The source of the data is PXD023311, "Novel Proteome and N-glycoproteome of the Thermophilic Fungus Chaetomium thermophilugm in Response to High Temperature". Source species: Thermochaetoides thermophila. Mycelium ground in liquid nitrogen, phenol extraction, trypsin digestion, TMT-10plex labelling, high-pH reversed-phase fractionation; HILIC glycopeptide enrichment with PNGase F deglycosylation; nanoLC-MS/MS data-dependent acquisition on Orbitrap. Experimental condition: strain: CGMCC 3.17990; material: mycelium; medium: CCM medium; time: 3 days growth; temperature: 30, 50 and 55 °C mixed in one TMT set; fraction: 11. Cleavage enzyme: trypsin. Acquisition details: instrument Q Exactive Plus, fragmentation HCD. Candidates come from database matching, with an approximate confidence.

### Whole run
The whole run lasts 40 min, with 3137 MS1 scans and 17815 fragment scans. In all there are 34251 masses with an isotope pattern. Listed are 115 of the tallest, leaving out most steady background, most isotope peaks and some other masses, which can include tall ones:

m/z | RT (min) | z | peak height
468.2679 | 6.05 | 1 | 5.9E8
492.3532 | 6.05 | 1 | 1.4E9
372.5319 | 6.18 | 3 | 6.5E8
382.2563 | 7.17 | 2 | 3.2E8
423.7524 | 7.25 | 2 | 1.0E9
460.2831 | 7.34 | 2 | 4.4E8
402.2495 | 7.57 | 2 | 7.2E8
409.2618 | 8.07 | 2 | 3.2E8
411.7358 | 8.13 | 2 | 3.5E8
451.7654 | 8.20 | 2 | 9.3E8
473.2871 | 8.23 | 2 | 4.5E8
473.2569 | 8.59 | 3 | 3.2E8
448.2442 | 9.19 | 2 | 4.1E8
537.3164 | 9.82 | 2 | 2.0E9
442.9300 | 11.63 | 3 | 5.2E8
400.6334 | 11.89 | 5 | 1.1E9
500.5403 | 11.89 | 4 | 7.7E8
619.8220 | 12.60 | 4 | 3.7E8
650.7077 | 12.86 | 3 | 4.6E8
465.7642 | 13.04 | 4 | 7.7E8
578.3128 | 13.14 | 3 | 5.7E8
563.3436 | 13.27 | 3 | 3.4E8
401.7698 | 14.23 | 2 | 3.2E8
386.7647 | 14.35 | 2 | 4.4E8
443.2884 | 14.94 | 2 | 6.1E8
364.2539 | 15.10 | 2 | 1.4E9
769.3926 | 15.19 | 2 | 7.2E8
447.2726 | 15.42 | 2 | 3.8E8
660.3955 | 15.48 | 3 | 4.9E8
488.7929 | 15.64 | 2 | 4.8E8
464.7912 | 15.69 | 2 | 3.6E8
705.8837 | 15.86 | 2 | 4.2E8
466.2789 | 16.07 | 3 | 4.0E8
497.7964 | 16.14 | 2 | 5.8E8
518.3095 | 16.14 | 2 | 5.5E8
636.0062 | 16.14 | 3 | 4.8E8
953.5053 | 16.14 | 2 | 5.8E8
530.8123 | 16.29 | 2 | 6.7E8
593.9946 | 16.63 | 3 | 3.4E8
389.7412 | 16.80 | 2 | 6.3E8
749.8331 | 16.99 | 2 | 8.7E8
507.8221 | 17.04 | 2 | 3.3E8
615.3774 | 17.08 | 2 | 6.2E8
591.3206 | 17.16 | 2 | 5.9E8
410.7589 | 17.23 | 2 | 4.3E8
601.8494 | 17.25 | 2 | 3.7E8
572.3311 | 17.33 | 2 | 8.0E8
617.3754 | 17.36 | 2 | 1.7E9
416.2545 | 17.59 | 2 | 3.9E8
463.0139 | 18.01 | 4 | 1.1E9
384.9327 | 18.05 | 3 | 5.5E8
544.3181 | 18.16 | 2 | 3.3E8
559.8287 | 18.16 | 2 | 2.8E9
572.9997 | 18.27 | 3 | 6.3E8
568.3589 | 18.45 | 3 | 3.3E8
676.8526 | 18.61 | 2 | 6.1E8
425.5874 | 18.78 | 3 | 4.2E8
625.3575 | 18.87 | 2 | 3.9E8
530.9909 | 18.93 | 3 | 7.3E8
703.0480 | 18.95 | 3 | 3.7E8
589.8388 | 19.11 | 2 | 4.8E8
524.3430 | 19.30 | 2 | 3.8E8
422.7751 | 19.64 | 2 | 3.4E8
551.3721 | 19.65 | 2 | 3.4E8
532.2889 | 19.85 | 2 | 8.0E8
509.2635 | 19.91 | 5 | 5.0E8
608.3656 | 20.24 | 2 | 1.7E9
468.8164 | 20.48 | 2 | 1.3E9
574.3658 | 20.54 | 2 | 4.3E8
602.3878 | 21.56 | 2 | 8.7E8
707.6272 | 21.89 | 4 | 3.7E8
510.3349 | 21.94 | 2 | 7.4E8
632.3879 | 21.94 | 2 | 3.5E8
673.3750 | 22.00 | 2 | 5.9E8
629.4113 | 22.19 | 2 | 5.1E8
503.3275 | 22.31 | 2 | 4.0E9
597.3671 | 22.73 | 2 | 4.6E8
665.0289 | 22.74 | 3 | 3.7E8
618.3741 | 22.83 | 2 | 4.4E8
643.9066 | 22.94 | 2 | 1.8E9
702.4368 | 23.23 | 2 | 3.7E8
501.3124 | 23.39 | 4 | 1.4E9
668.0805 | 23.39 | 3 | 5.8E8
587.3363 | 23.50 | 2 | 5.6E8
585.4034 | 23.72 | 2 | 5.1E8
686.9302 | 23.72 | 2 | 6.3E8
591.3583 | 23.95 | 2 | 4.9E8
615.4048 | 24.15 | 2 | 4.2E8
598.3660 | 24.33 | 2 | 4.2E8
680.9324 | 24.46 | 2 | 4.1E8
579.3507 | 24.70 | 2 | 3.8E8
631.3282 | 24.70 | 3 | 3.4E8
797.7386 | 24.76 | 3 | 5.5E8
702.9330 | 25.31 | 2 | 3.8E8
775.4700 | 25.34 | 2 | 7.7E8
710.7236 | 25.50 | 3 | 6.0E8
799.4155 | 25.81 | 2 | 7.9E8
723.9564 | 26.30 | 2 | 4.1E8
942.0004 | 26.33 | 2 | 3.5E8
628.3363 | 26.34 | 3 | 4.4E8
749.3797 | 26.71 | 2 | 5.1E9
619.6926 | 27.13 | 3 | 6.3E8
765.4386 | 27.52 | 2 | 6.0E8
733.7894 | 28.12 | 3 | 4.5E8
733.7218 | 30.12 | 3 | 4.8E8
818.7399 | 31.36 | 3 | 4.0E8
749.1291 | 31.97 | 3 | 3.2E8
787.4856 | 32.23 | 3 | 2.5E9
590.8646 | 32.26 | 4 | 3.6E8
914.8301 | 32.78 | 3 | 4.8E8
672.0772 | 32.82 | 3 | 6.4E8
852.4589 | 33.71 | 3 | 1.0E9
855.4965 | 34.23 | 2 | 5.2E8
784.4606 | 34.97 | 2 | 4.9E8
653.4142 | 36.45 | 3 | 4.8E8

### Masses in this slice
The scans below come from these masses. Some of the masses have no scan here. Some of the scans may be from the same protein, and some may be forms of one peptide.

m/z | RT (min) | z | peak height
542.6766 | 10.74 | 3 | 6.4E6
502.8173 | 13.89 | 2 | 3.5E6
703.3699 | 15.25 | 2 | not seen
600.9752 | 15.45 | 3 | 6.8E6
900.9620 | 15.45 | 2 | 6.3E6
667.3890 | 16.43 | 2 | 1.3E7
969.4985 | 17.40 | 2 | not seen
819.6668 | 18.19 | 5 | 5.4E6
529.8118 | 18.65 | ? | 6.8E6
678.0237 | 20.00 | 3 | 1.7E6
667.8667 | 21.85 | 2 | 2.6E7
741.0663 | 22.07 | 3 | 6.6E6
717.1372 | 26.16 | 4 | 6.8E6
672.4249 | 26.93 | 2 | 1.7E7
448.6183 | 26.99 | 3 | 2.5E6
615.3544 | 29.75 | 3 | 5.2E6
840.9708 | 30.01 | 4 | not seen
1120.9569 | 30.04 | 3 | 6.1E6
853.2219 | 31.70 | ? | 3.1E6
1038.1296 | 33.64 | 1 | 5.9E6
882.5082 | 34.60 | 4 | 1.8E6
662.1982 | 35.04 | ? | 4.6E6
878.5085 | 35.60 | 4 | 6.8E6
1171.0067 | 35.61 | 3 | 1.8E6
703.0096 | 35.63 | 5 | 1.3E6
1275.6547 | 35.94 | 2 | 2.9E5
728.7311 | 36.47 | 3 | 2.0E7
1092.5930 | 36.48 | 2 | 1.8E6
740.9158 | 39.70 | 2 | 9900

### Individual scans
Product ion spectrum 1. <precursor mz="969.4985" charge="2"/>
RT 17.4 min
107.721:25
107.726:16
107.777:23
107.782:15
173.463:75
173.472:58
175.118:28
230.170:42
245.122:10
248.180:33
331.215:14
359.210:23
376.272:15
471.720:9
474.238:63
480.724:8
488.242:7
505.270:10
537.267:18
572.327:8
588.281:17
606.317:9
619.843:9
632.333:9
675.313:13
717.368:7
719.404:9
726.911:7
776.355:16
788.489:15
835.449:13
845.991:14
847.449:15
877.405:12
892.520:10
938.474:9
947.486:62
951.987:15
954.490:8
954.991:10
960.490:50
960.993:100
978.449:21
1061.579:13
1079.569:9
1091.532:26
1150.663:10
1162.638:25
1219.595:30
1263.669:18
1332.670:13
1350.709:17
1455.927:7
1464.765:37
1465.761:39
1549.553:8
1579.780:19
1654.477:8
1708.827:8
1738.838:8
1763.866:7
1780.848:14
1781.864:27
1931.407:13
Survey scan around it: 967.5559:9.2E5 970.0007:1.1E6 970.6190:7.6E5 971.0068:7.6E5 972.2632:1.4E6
Marked peaks: 175.118 = y1; 505.270 = y5; 606.317 = y6; 719.404 = y7; 847.449 = y8; 1061.579 = y10; 1162.638 = y11; 1263.669 = y12; 632.333 = y12^2+; 1350.709 = y13; 1464.765 = y14; 1579.780 = y15; 359.210 = b1; 474.238 = b2; 588.281 = b3; 675.313 = b4; 776.355 = b5; 877.405 = b6; 978.449 = b7; 1091.532 = b8; 1219.595 = b9; 1332.670 = b10; 1763.866 = b15; 245.122 = y2-NH3; 488.242 = y5-NH3; 331.215 = a1; 960.490 = parent-H2O^2+; 960.993 = parent-NH3^2+; 230.170 = intact tag; 1465.761 = y14 iso1
Best match: (tmt)-EDNSTTTLQLTSGVSR (99%)
Source protein: Putative GTPase-activating protein (CTHT_0009520, G0S0C4, Chaetomium thermophilum)

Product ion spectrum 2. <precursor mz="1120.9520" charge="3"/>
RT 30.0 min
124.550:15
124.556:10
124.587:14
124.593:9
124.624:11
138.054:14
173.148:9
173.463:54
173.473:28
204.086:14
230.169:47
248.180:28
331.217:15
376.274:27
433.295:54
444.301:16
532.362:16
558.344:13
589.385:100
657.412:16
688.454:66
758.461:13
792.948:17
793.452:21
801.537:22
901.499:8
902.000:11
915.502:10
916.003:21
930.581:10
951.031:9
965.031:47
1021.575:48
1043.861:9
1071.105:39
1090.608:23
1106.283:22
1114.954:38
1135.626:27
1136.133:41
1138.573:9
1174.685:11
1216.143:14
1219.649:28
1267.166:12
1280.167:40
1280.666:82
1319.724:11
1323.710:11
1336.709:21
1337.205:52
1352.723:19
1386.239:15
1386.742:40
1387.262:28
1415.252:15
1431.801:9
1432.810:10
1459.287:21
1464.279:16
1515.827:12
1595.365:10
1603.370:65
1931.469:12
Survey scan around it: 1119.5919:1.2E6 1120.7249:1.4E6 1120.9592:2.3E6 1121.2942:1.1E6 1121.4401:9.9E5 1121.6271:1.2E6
Marked peaks: 376.274 = y1; 433.295 = y2; 532.362 = y3; 589.385 = y4; 688.454 = y5; 801.537 = y6; 930.581 = y7; 1090.608 = y8; 1219.649 = y9; 1431.801 = y11; 331.217 = b1; 444.301 = b2; 558.344 = b3; 657.412 = b4; 758.461 = b5; 792.948 = b12^2+; 915.502 = b15^2+; 965.031 = b16^2+; 1021.575 = b17^2+; 1071.105 = b18^2+; 1135.626 = b19^2+; 1280.167 = b21^2+; 1336.709 = b22^2+; 1386.239 = b23^2+; 1464.279 = b25^2+; 1114.954 = parent-NH3^3+; 230.169 = intact tag; 793.452 = b12^2+ iso1; 916.003 = b15^2+ iso1; 1136.133 = b19^2+ iso1; 1280.666 = b21^2+ iso1; 1337.205 = b22^2+ iso1; 1386.742 = b23^2+ iso1; 1432.810 = y11 iso1
Best match: (tmt)-TLNVTYLRPAPEGSTVLVEC(cam)EIVGVGK(tmt) isolated at M+1 (40%)
Source protein: Thioesterase domain-containing protein (CTHT_0030310, G0S3R1, Chaetomium thermophilum), if the peptide is right

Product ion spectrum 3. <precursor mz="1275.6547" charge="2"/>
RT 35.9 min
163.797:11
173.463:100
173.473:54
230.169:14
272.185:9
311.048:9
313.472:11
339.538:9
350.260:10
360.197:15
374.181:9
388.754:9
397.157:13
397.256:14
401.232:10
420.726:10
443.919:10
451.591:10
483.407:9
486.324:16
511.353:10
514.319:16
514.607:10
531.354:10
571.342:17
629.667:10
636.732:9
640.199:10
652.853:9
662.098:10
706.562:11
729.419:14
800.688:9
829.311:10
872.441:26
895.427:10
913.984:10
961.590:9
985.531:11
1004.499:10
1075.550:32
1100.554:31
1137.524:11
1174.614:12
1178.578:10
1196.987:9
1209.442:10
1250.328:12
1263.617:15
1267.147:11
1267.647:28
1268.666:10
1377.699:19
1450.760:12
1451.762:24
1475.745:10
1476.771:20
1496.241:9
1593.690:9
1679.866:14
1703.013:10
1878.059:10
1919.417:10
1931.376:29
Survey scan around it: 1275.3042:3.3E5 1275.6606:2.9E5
Marked peaks: 360.197 = y3; 1075.550 = y10; 1174.614 = y11; 1450.760 = y13; 401.232 = b2; 514.319 = b3; 571.342 = b4; 872.441 = b6; 985.531 = b7; 1100.554 = b8; 1263.617 = b9; 486.324 = a3; 1267.147 = parent-NH3^2+; 230.169 = intact tag; 1267.647 = parent-NH3^2+ iso1
Best match: (tmt)-NGLGWDLDYIVPFAAISEQGR (98%)
Source protein: Fatty acid synthase subunit alpha (CTHT_0037740, G0S866, Chaetomium thermophilum)

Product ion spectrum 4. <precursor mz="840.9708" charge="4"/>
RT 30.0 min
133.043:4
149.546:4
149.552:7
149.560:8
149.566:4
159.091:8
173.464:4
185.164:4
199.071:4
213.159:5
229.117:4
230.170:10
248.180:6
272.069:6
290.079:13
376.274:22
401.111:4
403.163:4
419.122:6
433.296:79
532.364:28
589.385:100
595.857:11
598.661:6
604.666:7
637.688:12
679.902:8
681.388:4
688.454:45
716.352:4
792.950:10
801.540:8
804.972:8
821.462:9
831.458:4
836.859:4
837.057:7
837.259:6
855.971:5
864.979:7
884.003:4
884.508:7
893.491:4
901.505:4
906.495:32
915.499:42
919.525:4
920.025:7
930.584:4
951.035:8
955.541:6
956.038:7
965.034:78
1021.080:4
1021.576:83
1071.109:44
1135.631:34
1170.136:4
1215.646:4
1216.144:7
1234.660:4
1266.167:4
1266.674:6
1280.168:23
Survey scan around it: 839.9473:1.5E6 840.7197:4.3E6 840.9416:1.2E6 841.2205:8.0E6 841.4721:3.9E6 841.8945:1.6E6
Marked peaks: 376.274 = y1; 433.296 = y2; 532.364 = y3; 589.385 = y4; 688.454 = y5; 801.540 = y6; 930.584 = y7; 595.857 = b8^2+; 679.902 = b10^2+; 792.950 = b12^2+; 821.462 = b13^2+; 864.979 = b14^2+; 915.499 = b15^2+; 965.034 = b16^2+; 1021.576 = b17^2+; 1071.109 = b18^2+; 1135.631 = b19^2+; 1215.646 = b20^2+; 1280.168 = b21^2+; 855.971 = b14-H2O^2+; 906.495 = b15-H2O^2+; 185.164 = int(VL-CO); 213.159 = int(VL); 229.117 = int(VE); 272.069 = int(EC(cam)-H2O); 290.079 = int(EC(cam)); 401.111 = int(EC(cam)E-H2O); 403.163 = int(C(cam)EI); 419.122 = int(EC(cam)E); 133.043 = imm. C(cam); 230.170 = intact tag; 1216.144 = b20^2+ iso1
Best match: (tmt)-TLNVTYLRPAPEGSTVLVEC(cam)EIVGVGK(tmt) isolated at M+1 (99%)
Source protein: Thioesterase domain-containing protein (CTHT_0030310, G0S3R1, Chaetomium thermophilum)

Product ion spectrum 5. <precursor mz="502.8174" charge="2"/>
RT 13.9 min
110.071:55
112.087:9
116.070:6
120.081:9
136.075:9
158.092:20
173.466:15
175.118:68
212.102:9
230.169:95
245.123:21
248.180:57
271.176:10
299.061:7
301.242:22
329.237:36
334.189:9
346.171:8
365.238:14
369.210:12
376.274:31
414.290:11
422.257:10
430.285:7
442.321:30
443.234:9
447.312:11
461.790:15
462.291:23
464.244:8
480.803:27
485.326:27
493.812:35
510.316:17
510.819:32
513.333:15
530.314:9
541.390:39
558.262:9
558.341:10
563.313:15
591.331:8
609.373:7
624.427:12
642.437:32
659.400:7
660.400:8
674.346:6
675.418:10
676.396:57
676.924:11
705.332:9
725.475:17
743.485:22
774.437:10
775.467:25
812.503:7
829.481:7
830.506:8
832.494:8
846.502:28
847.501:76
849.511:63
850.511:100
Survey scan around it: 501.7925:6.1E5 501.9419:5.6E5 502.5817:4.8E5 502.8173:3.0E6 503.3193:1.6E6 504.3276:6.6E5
Marked peaks: 175.118 = y1; 464.244 = y4; 563.313 = y5; 676.396 = y6; 329.237 = b1; 442.321 = b2; 541.390 = b3; 642.437 = b4; 743.485 = b5; 158.092 = y1-NH3; 245.123 = y2-NH3; 346.171 = y3-NH3; 624.427 = b4-H2O; 725.475 = b5-H2O; 812.503 = b6-H2O; 301.242 = a1; 493.812 = parent-H2O^2+; 112.087 = imm. R-NH3; 230.169 = intact tag
Best match: (tmt)-VIVTTSR (90%) or (tmt)-VLVTTSR (5%)
I/L variants: identical fragment masses.
Source protein: Fatty acid synthase subunit alpha (CTHT_0037740, G0S866, Chaetomium thermophilum)

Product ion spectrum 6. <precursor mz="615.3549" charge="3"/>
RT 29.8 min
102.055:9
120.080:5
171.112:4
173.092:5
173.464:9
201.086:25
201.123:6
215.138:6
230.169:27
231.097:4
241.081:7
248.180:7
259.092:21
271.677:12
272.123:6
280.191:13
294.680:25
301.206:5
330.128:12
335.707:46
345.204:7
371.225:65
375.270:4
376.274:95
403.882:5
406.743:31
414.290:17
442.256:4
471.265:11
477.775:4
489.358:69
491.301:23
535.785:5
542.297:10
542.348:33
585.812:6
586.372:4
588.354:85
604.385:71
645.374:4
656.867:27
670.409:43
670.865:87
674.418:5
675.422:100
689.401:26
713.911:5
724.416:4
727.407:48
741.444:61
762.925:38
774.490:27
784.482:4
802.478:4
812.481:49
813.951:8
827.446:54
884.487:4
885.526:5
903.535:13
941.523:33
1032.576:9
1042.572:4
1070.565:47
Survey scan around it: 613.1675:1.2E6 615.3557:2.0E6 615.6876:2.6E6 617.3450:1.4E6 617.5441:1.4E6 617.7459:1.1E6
Marked peaks: 376.274 = y1; 489.358 = y2; 604.385 = y3; 675.422 = y4; 774.490 = y5; 903.535 = y6; 301.206 = b1; 414.290 = b2; 542.348 = b3; 670.409 = b4; 741.444 = b5; 812.481 = b6; 586.372 = y3-H2O; 885.526 = y6-H2O; 762.925 = y12-H2O^2+; 724.416 = b5-NH3; 784.482 = a6; 171.112 = int(VA); 102.055 = imm. E; 230.169 = intact tag
Best match: (tmt)-AIQQAAQEVADLK(tmt) isolated at M+1 (90%)
Source protein: fumarate hydratase (CTHT_0012530, G0S168, Chaetomium thermophilum)

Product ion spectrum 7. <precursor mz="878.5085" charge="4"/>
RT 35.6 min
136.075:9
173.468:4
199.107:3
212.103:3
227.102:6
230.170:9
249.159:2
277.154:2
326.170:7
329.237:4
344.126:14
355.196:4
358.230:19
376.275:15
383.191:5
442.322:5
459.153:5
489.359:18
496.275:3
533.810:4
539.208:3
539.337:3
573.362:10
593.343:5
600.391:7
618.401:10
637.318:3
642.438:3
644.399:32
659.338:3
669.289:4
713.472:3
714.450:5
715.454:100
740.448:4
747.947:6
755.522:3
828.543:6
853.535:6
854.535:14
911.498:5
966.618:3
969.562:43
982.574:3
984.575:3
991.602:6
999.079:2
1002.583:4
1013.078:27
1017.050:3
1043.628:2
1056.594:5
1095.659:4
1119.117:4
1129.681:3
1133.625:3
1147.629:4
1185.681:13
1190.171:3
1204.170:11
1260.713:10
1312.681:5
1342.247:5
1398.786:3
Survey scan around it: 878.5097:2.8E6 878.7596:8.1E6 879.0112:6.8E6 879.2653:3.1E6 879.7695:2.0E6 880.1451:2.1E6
Marked peaks: 376.275 = y1; 489.359 = y2; 618.401 = y3; 715.454 = y4; 358.230 = y4^2+; 828.543 = y5; 991.602 = y6; 1043.628 = y14^2+; 329.237 = b1; 442.322 = b2; 573.362 = b3; 644.399 = b4; 854.535 = b6; 969.562 = b7; 1312.681 = b10; 1013.078 = b14^2+; 1119.117 = b16^2+; 1147.629 = b17^2+; 1204.170 = b18^2+; 1260.713 = b19^2+; 1342.247 = b20^2+; 1398.786 = b21^2+; 600.391 = y3-H2O; 199.107 = int(PE-CO); 227.102 = int(PE); 249.159 = int(IY-CO); 277.154 = int(IY); 326.170 = int(PID); 344.126 = int(DPM); 383.191 = int(PDGI); 459.153 = int(DPMD); 496.275 = int(PDGII); 659.338 = int(PDGIIY); 669.289 = int(PIDPMD); 713.472 = int(IEIK(tmt)); 136.075 = imm. Y; 230.170 = intact tag
Best match: (tmt)-VLMAPIDPMDIEIK(tmt)PDGIIYLPEIK(tmt) (99%)
Source protein: Mitochondrial genome maintenance protein MGM101 (CTHT_0044670, G0S960, Chaetomium thermophilum)

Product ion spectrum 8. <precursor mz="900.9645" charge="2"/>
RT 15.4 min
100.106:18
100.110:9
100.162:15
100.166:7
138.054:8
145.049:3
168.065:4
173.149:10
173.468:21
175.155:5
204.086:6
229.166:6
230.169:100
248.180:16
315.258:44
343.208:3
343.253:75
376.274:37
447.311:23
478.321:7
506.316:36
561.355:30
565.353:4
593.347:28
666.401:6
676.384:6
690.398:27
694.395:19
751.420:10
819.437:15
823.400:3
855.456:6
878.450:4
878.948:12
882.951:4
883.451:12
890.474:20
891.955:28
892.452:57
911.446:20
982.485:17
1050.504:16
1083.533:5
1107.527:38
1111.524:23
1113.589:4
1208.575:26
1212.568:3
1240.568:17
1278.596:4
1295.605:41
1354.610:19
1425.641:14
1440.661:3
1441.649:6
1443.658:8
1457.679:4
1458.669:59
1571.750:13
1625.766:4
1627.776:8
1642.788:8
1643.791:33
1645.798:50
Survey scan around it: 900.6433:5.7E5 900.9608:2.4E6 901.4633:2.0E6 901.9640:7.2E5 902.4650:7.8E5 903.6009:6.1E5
Marked peaks: 376.274 = y1; 447.311 = y2; 561.355 = y3; 690.398 = y4; 819.437 = y5; 890.474 = y6; 1050.504 = y7; 1107.527 = y8; 1208.575 = y9; 1295.605 = y10; 1458.669 = y11; 343.253 = b1; 506.316 = b2; 593.347 = b3; 694.395 = b4; 751.420 = b5; 911.446 = b6; 982.485 = b7; 1111.524 = b8; 1240.568 = b9; 1354.610 = b10; 1425.641 = b11; 1440.661 = y11-H2O; 1441.649 = y11-NH3; 676.384 = b4-H2O; 315.258 = a1; 478.321 = a2; 565.353 = a3; 666.401 = a4; 883.451 = a6; 1083.533 = a8; 1212.568 = a9; 891.955 = parent-H2O^2+; 892.452 = parent-NH3^2+; 230.169 = intact tag
Best match: (tmt)-IYSTGC(cam)AEENAK(tmt) (99%)
Source protein: Mitochondrial genome maintenance protein MGM101 (CTHT_0044670, G0S960, Chaetomium thermophilum)

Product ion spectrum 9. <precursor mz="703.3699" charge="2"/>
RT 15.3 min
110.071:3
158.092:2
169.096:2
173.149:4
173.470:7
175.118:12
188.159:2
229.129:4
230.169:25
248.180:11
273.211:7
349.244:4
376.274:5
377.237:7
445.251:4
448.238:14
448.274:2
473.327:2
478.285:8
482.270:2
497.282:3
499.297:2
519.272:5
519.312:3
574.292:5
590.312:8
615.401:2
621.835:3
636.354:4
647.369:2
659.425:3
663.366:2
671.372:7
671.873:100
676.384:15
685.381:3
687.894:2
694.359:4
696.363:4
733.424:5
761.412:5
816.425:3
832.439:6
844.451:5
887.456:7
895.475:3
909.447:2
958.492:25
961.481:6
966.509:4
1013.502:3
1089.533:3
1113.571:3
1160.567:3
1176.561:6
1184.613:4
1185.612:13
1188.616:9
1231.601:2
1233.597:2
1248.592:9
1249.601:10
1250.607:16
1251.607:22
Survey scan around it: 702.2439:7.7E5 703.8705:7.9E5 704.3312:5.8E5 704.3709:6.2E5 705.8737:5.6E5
Marked peaks: 175.118 = y1; 445.251 = y4; 574.292 = y5; 816.425 = y7; 887.456 = y8; 958.492 = y9; 448.238 = b1; 519.272 = b2; 590.312 = b3; 832.439 = b5; 961.481 = b6; 1089.533 = b7; 1160.567 = b8; 158.092 = y1-NH3; 229.129 = y2-NH3; 685.381 = b4-H2O; 694.359 = parent-H2O^2+; 230.169 = intact tag
Best match: (tmt)-W(diox)AAIEEQAAR (90%)
Source protein: Serine/threonine-protein phosphatase 2A 56 kDa regulatory subunit (CTHT_0061290, G0SF98, Chaetomium thermophilum)

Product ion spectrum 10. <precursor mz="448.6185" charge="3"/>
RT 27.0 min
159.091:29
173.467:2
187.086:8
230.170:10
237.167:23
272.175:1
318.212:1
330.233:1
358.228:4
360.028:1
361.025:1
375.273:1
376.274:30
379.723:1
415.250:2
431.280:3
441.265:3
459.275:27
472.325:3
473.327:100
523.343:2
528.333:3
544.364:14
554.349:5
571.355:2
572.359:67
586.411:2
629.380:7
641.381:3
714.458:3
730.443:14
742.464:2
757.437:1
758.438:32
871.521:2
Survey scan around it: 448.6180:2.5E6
Marked peaks: 376.274 = y1; 473.327 = y2; 237.167 = y2^2+; 586.411 = y3; 358.228 = b2; 459.275 = b3; 572.359 = b4; 758.438 = b5; 871.521 = b6; 441.265 = b3-H2O; 554.349 = b4-H2O; 330.233 = a2; 431.280 = a3; 544.364 = a4; 730.443 = a5; 159.091 = imm. W; 230.170 = intact tag
Best match: (tmt)-GATLWIPK(tmt) (99%)
Source protein: Fatty acid synthase subunit alpha (CTHT_0037740, G0S866, Chaetomium thermophilum)

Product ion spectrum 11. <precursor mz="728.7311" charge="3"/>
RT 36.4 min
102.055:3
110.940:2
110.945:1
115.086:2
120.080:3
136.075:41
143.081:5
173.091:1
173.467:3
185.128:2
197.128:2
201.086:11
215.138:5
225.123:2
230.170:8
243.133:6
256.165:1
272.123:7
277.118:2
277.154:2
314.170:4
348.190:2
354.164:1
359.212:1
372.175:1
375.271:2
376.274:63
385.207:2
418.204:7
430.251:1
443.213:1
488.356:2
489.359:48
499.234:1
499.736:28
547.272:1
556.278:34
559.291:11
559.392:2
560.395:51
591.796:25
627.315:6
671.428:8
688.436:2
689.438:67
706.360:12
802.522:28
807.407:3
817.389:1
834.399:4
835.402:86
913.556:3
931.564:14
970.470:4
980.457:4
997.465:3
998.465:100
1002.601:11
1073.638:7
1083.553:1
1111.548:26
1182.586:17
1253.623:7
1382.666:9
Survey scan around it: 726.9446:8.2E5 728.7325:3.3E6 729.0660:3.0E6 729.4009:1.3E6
Marked peaks: 376.274 = y1; 489.359 = y2; 560.395 = y3; 689.438 = y4; 802.522 = y5; 931.564 = y6; 1002.601 = y7; 1073.638 = y8; 359.212 = b1; 430.251 = b2; 559.291 = b3; 706.360 = b4; 835.402 = b5; 998.465 = b6; 1111.548 = b7; 1182.586 = b8; 1253.623 = b9; 1382.666 = b10; 671.428 = y4-H2O; 913.556 = y6-H2O; 817.389 = b5-H2O; 980.457 = b6-H2O; 807.407 = a5; 970.470 = a6; 1083.553 = a7; 115.086 = int(AA-CO); 143.081 = int(AA); 173.091 = int(AE-CO); 185.128 = int(LA); 201.086 = int(AE); 215.138 = int(EI-CO); 225.123 = int(EI-H2O); 243.133 = int(EI); 256.165 = int(LAA); 272.123 = int(AAE); 277.118 = int(EF); 277.154 = int(YL); 314.170 = int(AEI); 348.190 = int(YLA); 354.164 = int(EIE-H2O); 372.175 = int(EIE); 385.207 = int(LAAE); 443.213 = int(AEIE); 102.055 = imm. E; 120.080 = imm. F; 136.075 = imm. Y; 230.170 = intact tag
Best match: (tmt)-EAEFEYLAAEIEALK(tmt) (99%)
Source protein: Fatty acid synthase subunit alpha (CTHT_0037740, G0S866, Chaetomium thermophilum)

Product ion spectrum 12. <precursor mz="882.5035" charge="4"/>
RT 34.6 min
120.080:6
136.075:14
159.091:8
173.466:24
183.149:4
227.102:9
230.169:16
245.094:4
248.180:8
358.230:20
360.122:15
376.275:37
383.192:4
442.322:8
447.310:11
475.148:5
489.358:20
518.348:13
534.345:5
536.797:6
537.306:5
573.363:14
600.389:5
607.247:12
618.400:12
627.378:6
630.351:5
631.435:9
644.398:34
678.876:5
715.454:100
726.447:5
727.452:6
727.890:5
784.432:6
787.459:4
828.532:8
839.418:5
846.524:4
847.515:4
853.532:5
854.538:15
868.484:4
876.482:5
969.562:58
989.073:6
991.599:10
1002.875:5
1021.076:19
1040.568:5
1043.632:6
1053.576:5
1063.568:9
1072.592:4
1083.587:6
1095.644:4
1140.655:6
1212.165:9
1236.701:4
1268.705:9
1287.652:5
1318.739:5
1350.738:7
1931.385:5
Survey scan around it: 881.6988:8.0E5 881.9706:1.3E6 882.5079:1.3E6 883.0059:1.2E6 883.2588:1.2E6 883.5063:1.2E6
Against scan 7, this peptide measures about 15.98 Da heavier. Shared peaks include scan 7's y1, y2, y3, y4, y4^2+, y5, y6 and y14^2+. Moved by the same mass, divided by the ion's charge: that scan's b14^2+ to 1021.076, b18^2+ to 1212.165, b19^2+ to 1268.705.
Marked peaks: 376.275 = y1; 489.358 = y2; 618.400 = y3; 715.454 = y4; 358.230 = y4^2+; 828.532 = y5; 991.599 = y6; 1043.632 = y14^2+; 442.322 = b2; 573.363 = b3; 644.398 = b4; 854.538 = b6; 969.562 = b7; 1021.076 = b14^2+; 1212.165 = b18^2+; 1268.705 = b19^2+; 600.389 = y3-H2O; 227.102 = int(PE); 245.094 = int(PM(ox)); 360.122 = int(DPM(ox)); 383.192 = int(PDGI); 475.148 = int(DPM(ox)D); 136.075 = imm. Y; 230.169 = intact tag
Best match: (tmt)-VLMAPIDPM(ox)DIEIK(tmt)PDGIIYLPEIK(tmt) (99%)
Source protein: Mitochondrial genome maintenance protein MGM101 (CTHT_0044670, G0S960, Chaetomium thermophilum)

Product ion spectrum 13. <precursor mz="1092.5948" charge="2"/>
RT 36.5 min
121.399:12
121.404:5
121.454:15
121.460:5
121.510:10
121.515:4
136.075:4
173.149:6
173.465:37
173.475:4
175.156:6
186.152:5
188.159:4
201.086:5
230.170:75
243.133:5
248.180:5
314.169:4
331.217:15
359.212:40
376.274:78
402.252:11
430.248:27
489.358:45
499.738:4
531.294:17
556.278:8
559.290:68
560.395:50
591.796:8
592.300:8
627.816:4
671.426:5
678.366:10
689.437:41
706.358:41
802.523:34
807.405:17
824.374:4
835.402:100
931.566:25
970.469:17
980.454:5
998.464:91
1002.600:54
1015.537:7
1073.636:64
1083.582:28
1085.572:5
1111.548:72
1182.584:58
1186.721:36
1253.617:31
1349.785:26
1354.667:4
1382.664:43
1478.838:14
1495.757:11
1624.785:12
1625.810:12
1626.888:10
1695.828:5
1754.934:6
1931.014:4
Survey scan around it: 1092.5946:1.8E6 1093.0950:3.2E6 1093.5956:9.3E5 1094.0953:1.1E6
Same neutral mass as scan 11, in a different charge state and at about the same time. The peaks in common include that scan's y1, y2, y3, y4, y5, y6, y7 and y8.
Marked peaks: 376.274 = y1; 489.358 = y2; 560.395 = y3; 689.437 = y4; 802.523 = y5; 931.566 = y6; 1002.600 = y7; 1073.636 = y8; 1186.721 = y9; 1349.785 = y10; 1478.838 = y11; 1754.934 = y13; 359.212 = b1; 430.248 = b2; 559.290 = b3; 706.358 = b4; 835.402 = b5; 998.464 = b6; 1111.548 = b7; 1182.584 = b8; 1253.617 = b9; 1382.664 = b10; 1495.757 = b11; 1624.785 = b12; 1695.828 = b13; 671.426 = y4-H2O; 980.454 = b6-H2O; 331.217 = a1; 402.252 = a2; 531.294 = a3; 678.366 = a4; 807.405 = a5; 970.469 = a6; 1354.667 = a10; 1083.582 = parent-H2O^2+; 201.086 = int(AE); 243.133 = int(EI); 314.169 = int(AEI); 136.075 = imm. Y; 230.170 = intact tag
Best match: (tmt)-EAEFEYLAAEIEALK(tmt) (99%)
Source protein: Fatty acid synthase subunit alpha (CTHT_0037740, G0S866, Chaetomium thermophilum)

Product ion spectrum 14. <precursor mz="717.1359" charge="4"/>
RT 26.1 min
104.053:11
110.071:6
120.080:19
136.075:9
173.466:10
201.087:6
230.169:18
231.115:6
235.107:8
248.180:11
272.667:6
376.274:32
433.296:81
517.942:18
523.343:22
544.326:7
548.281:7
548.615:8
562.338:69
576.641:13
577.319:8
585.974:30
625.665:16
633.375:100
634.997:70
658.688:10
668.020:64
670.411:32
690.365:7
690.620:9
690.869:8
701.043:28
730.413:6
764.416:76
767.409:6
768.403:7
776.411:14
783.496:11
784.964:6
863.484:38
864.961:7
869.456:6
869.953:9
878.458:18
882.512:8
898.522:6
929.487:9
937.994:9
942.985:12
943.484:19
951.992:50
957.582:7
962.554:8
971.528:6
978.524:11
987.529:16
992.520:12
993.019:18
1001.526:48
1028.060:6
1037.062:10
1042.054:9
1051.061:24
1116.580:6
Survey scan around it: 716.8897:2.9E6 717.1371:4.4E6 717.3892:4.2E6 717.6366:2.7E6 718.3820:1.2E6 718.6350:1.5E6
Marked peaks: 376.274 = y1; 433.296 = y2; 562.338 = y3; 633.375 = y4; 764.416 = y5; 863.484 = y6; 962.554 = y7; 882.512 = b5; 577.319 = b7^2+; 548.281 = b11^3+; 878.458 = b12^2+; 585.974 = b12^3+; 951.992 = b13^2+; 634.997 = b13^3+; 1001.526 = b14^2+; 668.020 = b14^3+; 1051.061 = b15^2+; 701.043 = b15^3+; 1116.580 = b16^2+; 768.403 = b17^3+; 544.326 = y3-H2O; 272.667 = y3-H2O^2+; 869.456 = b12-H2O^2+; 869.953 = b12-NH3^2+; 942.985 = b13-H2O^2+; 943.484 = b13-NH3^2+; 992.520 = b14-H2O^2+; 993.019 = b14-NH3^2+; 1042.054 = b15-H2O^2+; 201.087 = int(AE); 231.115 = int(VM); 104.053 = imm. M; 120.080 = imm. F; 230.169 = intact tag; 548.615 = b11^3+ iso1
Best match: (tmt)-RRPQDRDETVC(cam)LFVVMAEGK(tmt) isolated at M+1 (99%)
Source protein: Acetoacetate-CoA ligase-like protein (CTHT_0026510, G0S6K2, Chaetomium thermophilum)

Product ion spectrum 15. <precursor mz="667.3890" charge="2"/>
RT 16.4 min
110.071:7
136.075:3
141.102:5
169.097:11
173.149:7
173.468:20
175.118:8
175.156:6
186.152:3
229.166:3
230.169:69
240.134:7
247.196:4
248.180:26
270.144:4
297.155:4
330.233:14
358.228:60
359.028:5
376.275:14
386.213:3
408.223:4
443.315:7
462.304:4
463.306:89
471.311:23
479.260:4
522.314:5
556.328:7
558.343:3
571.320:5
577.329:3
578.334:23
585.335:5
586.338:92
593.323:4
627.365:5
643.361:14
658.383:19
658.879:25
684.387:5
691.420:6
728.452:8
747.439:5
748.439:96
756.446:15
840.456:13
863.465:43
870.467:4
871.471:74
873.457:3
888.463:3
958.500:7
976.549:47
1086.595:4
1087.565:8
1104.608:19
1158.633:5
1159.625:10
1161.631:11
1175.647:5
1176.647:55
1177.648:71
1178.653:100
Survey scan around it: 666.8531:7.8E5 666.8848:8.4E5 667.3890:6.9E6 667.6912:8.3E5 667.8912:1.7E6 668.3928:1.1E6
Marked peaks: 376.275 = y1; 463.306 = y2; 578.334 = y3; 691.420 = y4; 748.439 = y5; 863.465 = y6; 976.549 = y7; 358.228 = b1; 471.311 = b2; 586.338 = b3; 643.361 = b4; 756.446 = b5; 871.471 = b6; 958.500 = b7; 330.233 = a1; 443.315 = a2; 558.343 = a3; 728.452 = a5; 658.383 = parent-H2O^2+; 658.879 = parent-NH3^2+; 230.169 = intact tag
Best match: (tmt)-QIDGIDSK(tmt) (99%)
Source protein: Fatty acid synthase subunit alpha (CTHT_0037740, G0S866, Chaetomium thermophilum)

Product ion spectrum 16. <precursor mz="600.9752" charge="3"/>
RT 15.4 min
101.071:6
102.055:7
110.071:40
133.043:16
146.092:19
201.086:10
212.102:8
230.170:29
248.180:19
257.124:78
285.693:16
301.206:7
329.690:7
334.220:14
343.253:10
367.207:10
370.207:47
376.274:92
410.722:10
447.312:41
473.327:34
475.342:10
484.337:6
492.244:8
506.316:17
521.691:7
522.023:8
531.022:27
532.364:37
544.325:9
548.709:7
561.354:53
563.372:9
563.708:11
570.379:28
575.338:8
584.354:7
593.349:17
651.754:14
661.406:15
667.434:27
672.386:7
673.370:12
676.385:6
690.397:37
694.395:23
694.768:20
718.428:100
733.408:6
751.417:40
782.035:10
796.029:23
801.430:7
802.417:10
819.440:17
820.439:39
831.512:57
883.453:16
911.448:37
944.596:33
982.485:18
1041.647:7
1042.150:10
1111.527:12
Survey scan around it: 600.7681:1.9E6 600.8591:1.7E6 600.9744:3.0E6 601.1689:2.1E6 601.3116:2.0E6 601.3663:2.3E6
Same neutral mass as scan 8, in a different charge state and at about the same time. Recurring here: that scan's b6, b7, b8, y1, y2, y3, y4 and y5.
Marked peaks: 376.274 = y1; 447.312 = y2; 561.354 = y3; 690.397 = y4; 819.440 = y5; 343.253 = b1; 506.316 = b2; 593.349 = b3; 694.395 = b4; 751.417 = b5; 911.448 = b6; 982.485 = b7; 1111.527 = b8; 544.325 = y3-NH3; 672.386 = y4-H2O; 673.370 = y4-NH3; 801.430 = y5-H2O; 802.417 = y5-NH3; 575.338 = b3-H2O; 676.385 = b4-H2O; 733.408 = b5-H2O; 883.453 = a6; 102.055 = imm. E; 133.043 = imm. C(cam); 230.170 = intact tag
Best match: (tmt)-IYSTGC(cam)AEENAK(tmt) (99%)
Source protein: Mitochondrial genome maintenance protein MGM101 (CTHT_0044670, G0S960, Chaetomium thermophilum)

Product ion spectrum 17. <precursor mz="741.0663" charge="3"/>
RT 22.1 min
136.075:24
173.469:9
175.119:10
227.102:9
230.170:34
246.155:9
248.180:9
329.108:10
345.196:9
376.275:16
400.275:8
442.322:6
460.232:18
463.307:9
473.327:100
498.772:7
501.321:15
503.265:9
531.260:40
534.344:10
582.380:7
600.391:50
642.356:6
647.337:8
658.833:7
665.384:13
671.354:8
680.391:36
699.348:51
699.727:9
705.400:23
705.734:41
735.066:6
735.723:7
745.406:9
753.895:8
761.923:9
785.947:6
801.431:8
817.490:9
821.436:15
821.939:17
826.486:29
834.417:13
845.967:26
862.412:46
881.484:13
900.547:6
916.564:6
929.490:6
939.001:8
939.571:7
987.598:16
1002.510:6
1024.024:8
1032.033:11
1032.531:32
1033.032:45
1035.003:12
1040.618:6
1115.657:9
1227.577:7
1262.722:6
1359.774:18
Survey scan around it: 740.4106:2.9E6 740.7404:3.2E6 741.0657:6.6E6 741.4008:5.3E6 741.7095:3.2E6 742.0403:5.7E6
Marked peaks: 175.119 = y1; 460.232 = y4; 817.490 = y5; 916.564 = y6; 987.598 = y7; 1115.657 = y8; 1262.722 = y9; 1359.774 = y10; 680.391 = y10^2+; 761.923 = y11^2+; 845.967 = y13^2+; 939.001 = y15^2+; 345.196 = b1; 531.260 = b3; 699.348 = b5; 862.412 = b6; 881.484 = b12^2+; 503.265 = a3; 671.354 = a5; 834.417 = a6; 735.066 = parent-H2O^3+; 900.547 = int(PFQAVK(tmt)); 136.075 = imm. Y; 230.170 = intact tag
Best match: (tmt)-DGEPAYPFQAVK(tmt)PMGR (99%)
Source protein: Mitochondrial genome maintenance protein MGM101 (CTHT_0044670, G0S960, Chaetomium thermophilum)

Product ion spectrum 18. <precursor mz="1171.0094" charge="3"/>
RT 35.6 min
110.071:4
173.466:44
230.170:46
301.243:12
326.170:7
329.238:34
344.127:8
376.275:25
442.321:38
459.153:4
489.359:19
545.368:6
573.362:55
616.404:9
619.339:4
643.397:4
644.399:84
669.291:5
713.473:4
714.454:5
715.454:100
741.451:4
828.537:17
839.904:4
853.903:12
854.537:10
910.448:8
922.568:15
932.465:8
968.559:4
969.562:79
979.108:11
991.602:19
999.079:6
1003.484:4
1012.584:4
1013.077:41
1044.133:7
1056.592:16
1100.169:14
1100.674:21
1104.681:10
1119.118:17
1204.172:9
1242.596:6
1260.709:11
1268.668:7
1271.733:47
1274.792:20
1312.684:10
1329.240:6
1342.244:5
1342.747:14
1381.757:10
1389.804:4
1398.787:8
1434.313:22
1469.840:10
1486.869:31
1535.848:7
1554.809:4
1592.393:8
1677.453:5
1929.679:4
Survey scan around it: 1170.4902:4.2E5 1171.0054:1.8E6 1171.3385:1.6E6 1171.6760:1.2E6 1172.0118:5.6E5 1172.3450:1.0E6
Same neutral mass as scan 7, in a different charge state and at about the same time. Shared peaks include that scan's b19^2+, b20^2+, b21^2+, y1, y2, y4, y5 and y6.
Marked peaks: 376.275 = y1; 489.359 = y2; 715.454 = y4; 828.537 = y5; 991.602 = y6; 1104.681 = y7; 1274.792 = y9; 1389.804 = y10; 1486.869 = y11; 922.568 = y12^2+; 979.108 = y13^2+; 1100.169 = y15^2+; 1271.733 = y18^2+; 1329.240 = y19^2+; 1434.313 = y21^2+; 1469.840 = y22^2+; 329.238 = b1; 442.321 = b2; 573.362 = b3; 644.399 = b4; 741.451 = b5; 854.537 = b6; 969.562 = b7; 1312.684 = b10; 1554.809 = b12; 1013.077 = b14^2+; 1119.118 = b16^2+; 1204.172 = b18^2+; 1260.709 = b19^2+; 1342.244 = b20^2+; 1398.787 = b21^2+; 301.243 = a1; 545.368 = a3; 616.404 = a4; 326.170 = int(PID); 344.127 = int(DPM); 459.153 = int(DPMD); 669.291 = int(PIDPMD); 713.473 = int(IEIK(tmt)); 230.170 = intact tag; 1100.674 = y15^2+ iso1; 1342.747 = b20^2+ iso1
Best match: (tmt)-VLMAPIDPMDIEIK(tmt)PDGIIYLPEIK(tmt) (99%)
Source protein: Mitochondrial genome maintenance protein MGM101 (CTHT_0044670, G0S960, Chaetomium thermophilum)

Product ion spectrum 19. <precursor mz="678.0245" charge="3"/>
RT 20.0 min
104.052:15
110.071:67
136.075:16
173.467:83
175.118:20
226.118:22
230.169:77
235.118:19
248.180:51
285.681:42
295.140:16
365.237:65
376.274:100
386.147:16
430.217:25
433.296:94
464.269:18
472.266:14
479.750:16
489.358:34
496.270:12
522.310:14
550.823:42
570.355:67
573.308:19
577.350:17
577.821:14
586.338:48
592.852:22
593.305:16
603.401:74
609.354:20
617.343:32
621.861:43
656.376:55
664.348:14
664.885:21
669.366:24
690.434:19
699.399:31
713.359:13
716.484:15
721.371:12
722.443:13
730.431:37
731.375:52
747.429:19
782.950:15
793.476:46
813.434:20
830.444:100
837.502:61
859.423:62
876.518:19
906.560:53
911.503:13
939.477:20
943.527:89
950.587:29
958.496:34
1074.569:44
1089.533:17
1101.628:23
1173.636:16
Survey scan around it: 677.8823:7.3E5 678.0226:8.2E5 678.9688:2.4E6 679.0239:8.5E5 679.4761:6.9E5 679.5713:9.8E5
Marked peaks: 376.274 = y1; 433.296 = y2; 570.355 = y3; 285.681 = y3^2+; 699.399 = y4; 859.423 = y5; 430.217 = y5^2+; 958.496 = y6; 479.750 = y6^2+; 1089.533 = y7; 573.308 = b3; 731.375 = b5; 830.444 = b6; 943.527 = b7; 1074.569 = b8; 1173.636 = b9; 593.305 = y8-NH3^2+; 721.371 = y11-H2O^2+; 713.359 = b5-H2O; 104.052 = imm. M; 110.071 = imm. H; 230.169 = intact tag
Best match: (tmt)-VEDGTVLMVC(cam)EHGK(tmt) (99%)
Source protein: Thioesterase domain-containing protein (CTHT_0030310, G0S3R1, Chaetomium thermophilum)

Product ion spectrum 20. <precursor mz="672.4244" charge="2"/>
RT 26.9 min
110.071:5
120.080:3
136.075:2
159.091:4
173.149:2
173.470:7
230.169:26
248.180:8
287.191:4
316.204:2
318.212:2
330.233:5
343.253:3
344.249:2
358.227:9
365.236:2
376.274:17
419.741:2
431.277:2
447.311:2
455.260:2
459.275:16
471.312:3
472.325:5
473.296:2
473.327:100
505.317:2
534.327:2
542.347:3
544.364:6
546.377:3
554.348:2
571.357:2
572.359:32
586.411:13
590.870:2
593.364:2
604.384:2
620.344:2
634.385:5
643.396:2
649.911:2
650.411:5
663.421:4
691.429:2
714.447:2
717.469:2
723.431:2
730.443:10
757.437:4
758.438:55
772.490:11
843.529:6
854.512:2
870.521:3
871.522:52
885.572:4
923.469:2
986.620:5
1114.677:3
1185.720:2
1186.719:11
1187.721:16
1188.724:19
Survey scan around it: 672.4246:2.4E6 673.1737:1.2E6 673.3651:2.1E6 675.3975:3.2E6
The same neutral mass as scan 10, at another charge and at about the same time. The peaks in common include scan 10's b2, b3, b4, b5, b6, y1, y2 and y3.
Marked peaks: 376.274 = y1; 473.327 = y2; 586.411 = y3; 772.490 = y4; 885.572 = y5; 986.620 = y6; 287.191 = b1; 358.227 = b2; 459.275 = b3; 572.359 = b4; 758.438 = b5; 871.522 = b6; 554.348 = b4-H2O; 330.233 = a2; 431.277 = a3; 544.364 = a4; 730.443 = a5; 843.529 = a6; 663.421 = parent-H2O^2+; 159.091 = imm. W; 230.169 = intact tag
Best match: (tmt)-GATLWIPK(tmt) (99%)
Source protein: Fatty acid synthase subunit alpha (CTHT_0037740, G0S866, Chaetomium thermophilum)

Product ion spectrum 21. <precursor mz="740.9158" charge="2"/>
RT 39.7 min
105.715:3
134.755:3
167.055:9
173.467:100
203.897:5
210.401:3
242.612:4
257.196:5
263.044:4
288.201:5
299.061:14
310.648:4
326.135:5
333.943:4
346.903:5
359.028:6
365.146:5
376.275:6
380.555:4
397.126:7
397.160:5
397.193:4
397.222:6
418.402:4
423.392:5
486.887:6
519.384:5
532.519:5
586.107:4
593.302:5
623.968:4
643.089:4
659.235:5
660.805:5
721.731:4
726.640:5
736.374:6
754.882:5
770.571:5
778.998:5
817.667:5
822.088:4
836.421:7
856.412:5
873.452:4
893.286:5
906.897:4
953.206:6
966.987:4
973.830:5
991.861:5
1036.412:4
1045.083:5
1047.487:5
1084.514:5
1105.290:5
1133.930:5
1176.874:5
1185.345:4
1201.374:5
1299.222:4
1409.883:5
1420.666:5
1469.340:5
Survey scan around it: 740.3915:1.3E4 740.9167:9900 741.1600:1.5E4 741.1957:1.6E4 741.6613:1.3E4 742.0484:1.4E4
Marked peaks: none made
Best match: no reliable match

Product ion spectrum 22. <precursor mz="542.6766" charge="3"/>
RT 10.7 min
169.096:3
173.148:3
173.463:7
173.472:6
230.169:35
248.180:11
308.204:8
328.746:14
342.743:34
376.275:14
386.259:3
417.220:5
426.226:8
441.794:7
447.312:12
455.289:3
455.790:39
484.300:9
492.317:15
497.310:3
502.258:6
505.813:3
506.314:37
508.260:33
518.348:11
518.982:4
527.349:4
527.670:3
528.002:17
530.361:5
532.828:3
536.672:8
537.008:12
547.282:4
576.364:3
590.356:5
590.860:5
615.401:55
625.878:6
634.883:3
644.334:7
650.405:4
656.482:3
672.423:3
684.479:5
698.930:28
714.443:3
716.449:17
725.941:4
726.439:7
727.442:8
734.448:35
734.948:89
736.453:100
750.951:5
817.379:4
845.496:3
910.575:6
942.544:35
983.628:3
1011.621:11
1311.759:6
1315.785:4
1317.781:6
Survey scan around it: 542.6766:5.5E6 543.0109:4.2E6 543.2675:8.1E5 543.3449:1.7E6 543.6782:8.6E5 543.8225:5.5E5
Marked peaks: 376.275 = y1; 447.312 = y2; 518.348 = y3; 615.401 = y4; 308.204 = y4^2+; 716.449 = y5; 845.496 = y6; 942.544 = y7; 650.405 = y8^2+; 684.479 = b2; 342.743 = b2^2+; 910.575 = b4; 455.790 = b4^2+; 1011.621 = b5; 506.314 = b5^2+; 590.356 = b7^2+; 625.878 = b8^2+; 497.310 = b5-H2O^2+; 656.482 = a2; 983.628 = a5; 536.672 = parent-H2O^3+; 230.169 = intact tag; 537.008 = parent-H2O^3+ iso1; 590.860 = b7^2+ iso1
Best match: (tmt)-PK(tmt)PETPAAK(tmt) (99%)
Source protein: Mitochondrial genome maintenance protein MGM101 (CTHT_0044670, G0S960, Chaetomium thermophilum)

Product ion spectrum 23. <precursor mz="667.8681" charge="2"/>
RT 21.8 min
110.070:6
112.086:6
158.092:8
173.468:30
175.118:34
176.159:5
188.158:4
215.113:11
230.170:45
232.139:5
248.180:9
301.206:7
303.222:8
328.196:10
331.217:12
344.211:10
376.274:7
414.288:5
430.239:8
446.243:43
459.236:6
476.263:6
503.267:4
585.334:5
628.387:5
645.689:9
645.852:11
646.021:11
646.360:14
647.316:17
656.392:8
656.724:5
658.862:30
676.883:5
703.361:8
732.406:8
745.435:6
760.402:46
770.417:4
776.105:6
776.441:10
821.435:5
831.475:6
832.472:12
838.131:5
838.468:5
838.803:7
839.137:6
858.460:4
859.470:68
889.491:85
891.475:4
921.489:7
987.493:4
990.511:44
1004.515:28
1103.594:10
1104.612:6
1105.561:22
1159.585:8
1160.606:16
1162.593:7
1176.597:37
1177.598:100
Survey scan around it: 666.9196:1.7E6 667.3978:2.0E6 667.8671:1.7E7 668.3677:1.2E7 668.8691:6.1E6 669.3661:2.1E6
Marked peaks: 175.118 = y1; 232.139 = y2; 476.263 = y4; 745.435 = y7; 832.472 = y8; 889.491 = y9; 1004.515 = y10; 331.217 = b1; 446.243 = b2; 503.267 = b3; 647.316 = b5; 760.402 = b6; 859.470 = b7; 990.511 = b8; 1103.594 = b9; 1160.606 = b10; 158.092 = y1-NH3; 215.113 = y2-NH3; 328.196 = y3-NH3; 459.236 = y4-NH3; 987.493 = y10-NH3; 303.222 = a1; 732.406 = a6; 831.475 = a7; 658.862 = parent-H2O^2+; 112.086 = imm. R-NH3; 230.170 = intact tag
Best match: (tmt)-TDGSGLVMLGR (99%)
Source protein: Acetoacetate-CoA ligase-like protein (CTHT_0026510, G0S6K2, Chaetomium thermophilum)

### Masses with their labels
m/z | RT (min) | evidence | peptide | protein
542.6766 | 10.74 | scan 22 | (tmt)-PK(tmt)PETPAAK(tmt) | Mitochondrial genome maintenance protein MGM101 (G0S960)
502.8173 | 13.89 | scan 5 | (tmt)-VIVTTSR | Fatty acid synthase subunit alpha (G0S866)
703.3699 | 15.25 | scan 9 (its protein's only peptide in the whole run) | (tmt)-W(diox)AAIEEQAAR | Serine/threonine-protein phosphatase 2A 56 kDa regulatory subunit (G0SF98) (rests on one peptide)
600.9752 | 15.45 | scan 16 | (tmt)-IYSTGC(cam)AEENAK(tmt) | Mitochondrial genome maintenance protein MGM101 (G0S960)
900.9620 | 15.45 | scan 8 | (tmt)-IYSTGC(cam)AEENAK(tmt) | Mitochondrial genome maintenance protein MGM101 (G0S960)
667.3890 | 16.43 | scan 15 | (tmt)-QIDGIDSK(tmt) | Fatty acid synthase subunit alpha (G0S866)
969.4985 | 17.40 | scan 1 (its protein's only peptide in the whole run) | (tmt)-EDNSTTTLQLTSGVSR | Putative GTPase-activating protein (G0S0C4) (rests on one peptide)
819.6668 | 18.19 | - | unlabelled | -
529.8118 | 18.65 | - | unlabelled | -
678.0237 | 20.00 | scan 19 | (tmt)-VEDGTVLMVC(cam)EHGK(tmt) | Thioesterase domain-containing protein (G0S3R1)
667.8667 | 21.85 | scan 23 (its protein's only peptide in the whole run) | (tmt)-TDGSGLVMLGR | Acetoacetate-CoA ligase-like protein (G0S6K2) (rests on one peptide)
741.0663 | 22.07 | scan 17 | (tmt)-DGEPAYPFQAVK(tmt)PMGR | Mitochondrial genome maintenance protein MGM101 (G0S960)
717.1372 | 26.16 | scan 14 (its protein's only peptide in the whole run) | (tmt)-RRPQDRDETVC(cam)LFVVMAEGK(tmt) isolated at M+1 | Acetoacetate-CoA ligase-like protein (G0S6K2) (rests on one peptide)
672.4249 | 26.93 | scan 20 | (tmt)-GATLWIPK(tmt) | Fatty acid synthase subunit alpha (G0S866)
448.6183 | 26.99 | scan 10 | (tmt)-GATLWIPK(tmt) | Fatty acid synthase subunit alpha (G0S866)
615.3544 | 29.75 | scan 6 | (tmt)-AIQQAAQEVADLK(tmt) isolated at M+1 | fumarate hydratase (G0S168)
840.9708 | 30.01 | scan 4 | (tmt)-TLNVTYLRPAPEGSTVLVEC(cam)EIVGVGK(tmt) isolated at M+1 | Thioesterase domain-containing protein (G0S3R1)
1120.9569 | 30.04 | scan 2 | (tmt)-TLNVTYLRPAPEGSTVLVEC(cam)EIVGVGK(tmt) isolated at M+1 (only a guess) | Thioesterase domain-containing protein (G0S3R1), if the peptide is right
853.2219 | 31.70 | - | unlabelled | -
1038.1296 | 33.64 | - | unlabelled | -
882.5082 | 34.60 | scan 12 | (tmt)-VLMAPIDPM(ox)DIEIK(tmt)PDGIIYLPEIK(tmt) | Mitochondrial genome maintenance protein MGM101 (G0S960)
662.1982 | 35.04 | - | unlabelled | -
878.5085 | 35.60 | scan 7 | (tmt)-VLMAPIDPMDIEIK(tmt)PDGIIYLPEIK(tmt) | Mitochondrial genome maintenance protein MGM101 (G0S960)
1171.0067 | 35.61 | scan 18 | (tmt)-VLMAPIDPMDIEIK(tmt)PDGIIYLPEIK(tmt) | Mitochondrial genome maintenance protein MGM101 (G0S960)
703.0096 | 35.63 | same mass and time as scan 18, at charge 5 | (tmt)-VLMAPIDPMDIEIK(tmt)PDGIIYLPEIK(tmt) | Mitochondrial genome maintenance protein MGM101 (G0S960)
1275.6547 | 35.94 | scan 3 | (tmt)-NGLGWDLDYIVPFAAISEQGR | Fatty acid synthase subunit alpha (G0S866)
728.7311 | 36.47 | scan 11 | (tmt)-EAEFEYLAAEIEALK(tmt) | Fatty acid synthase subunit alpha (G0S866)
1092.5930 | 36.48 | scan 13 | (tmt)-EAEFEYLAAEIEALK(tmt) | Fatty acid synthase subunit alpha (G0S866)
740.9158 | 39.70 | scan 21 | unlabelled | -

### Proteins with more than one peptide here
- Scans 3, 5, 10, 11, 13, 15 and 20: 5 peptides of Fatty acid synthase subunit alpha (CTHT_0037740, G0S866, Chaetomium thermophilum). These scans cover residues 675-681, 729-757, 1140-1147 and 1432-1446 of its 1865 residues.
- Scans 4 and 19: 2 peptides of Thioesterase domain-containing protein (CTHT_0030310, G0S3R1, Chaetomium thermophilum). These scans cover residues 117-143 and 155-168 of its 179 residues. Scan 2 may belong here too.
- Scans 7, 8, 12, 16, 17, 18 and 22: 4 peptides of Mitochondrial genome maintenance protein MGM101 (CTHT_0044670, G0S960, Chaetomium thermophilum). These scans cover residues 34-45, 160-168, 291-315 and 432-447 of its 447 residues.
- Scans 14 and 23: 2 peptides of Acetoacetate-CoA ligase-like protein (CTHT_0026510, G0S6K2, Chaetomium thermophilum). These scans cover residues 537-547 and 585-604 of its 688 residues.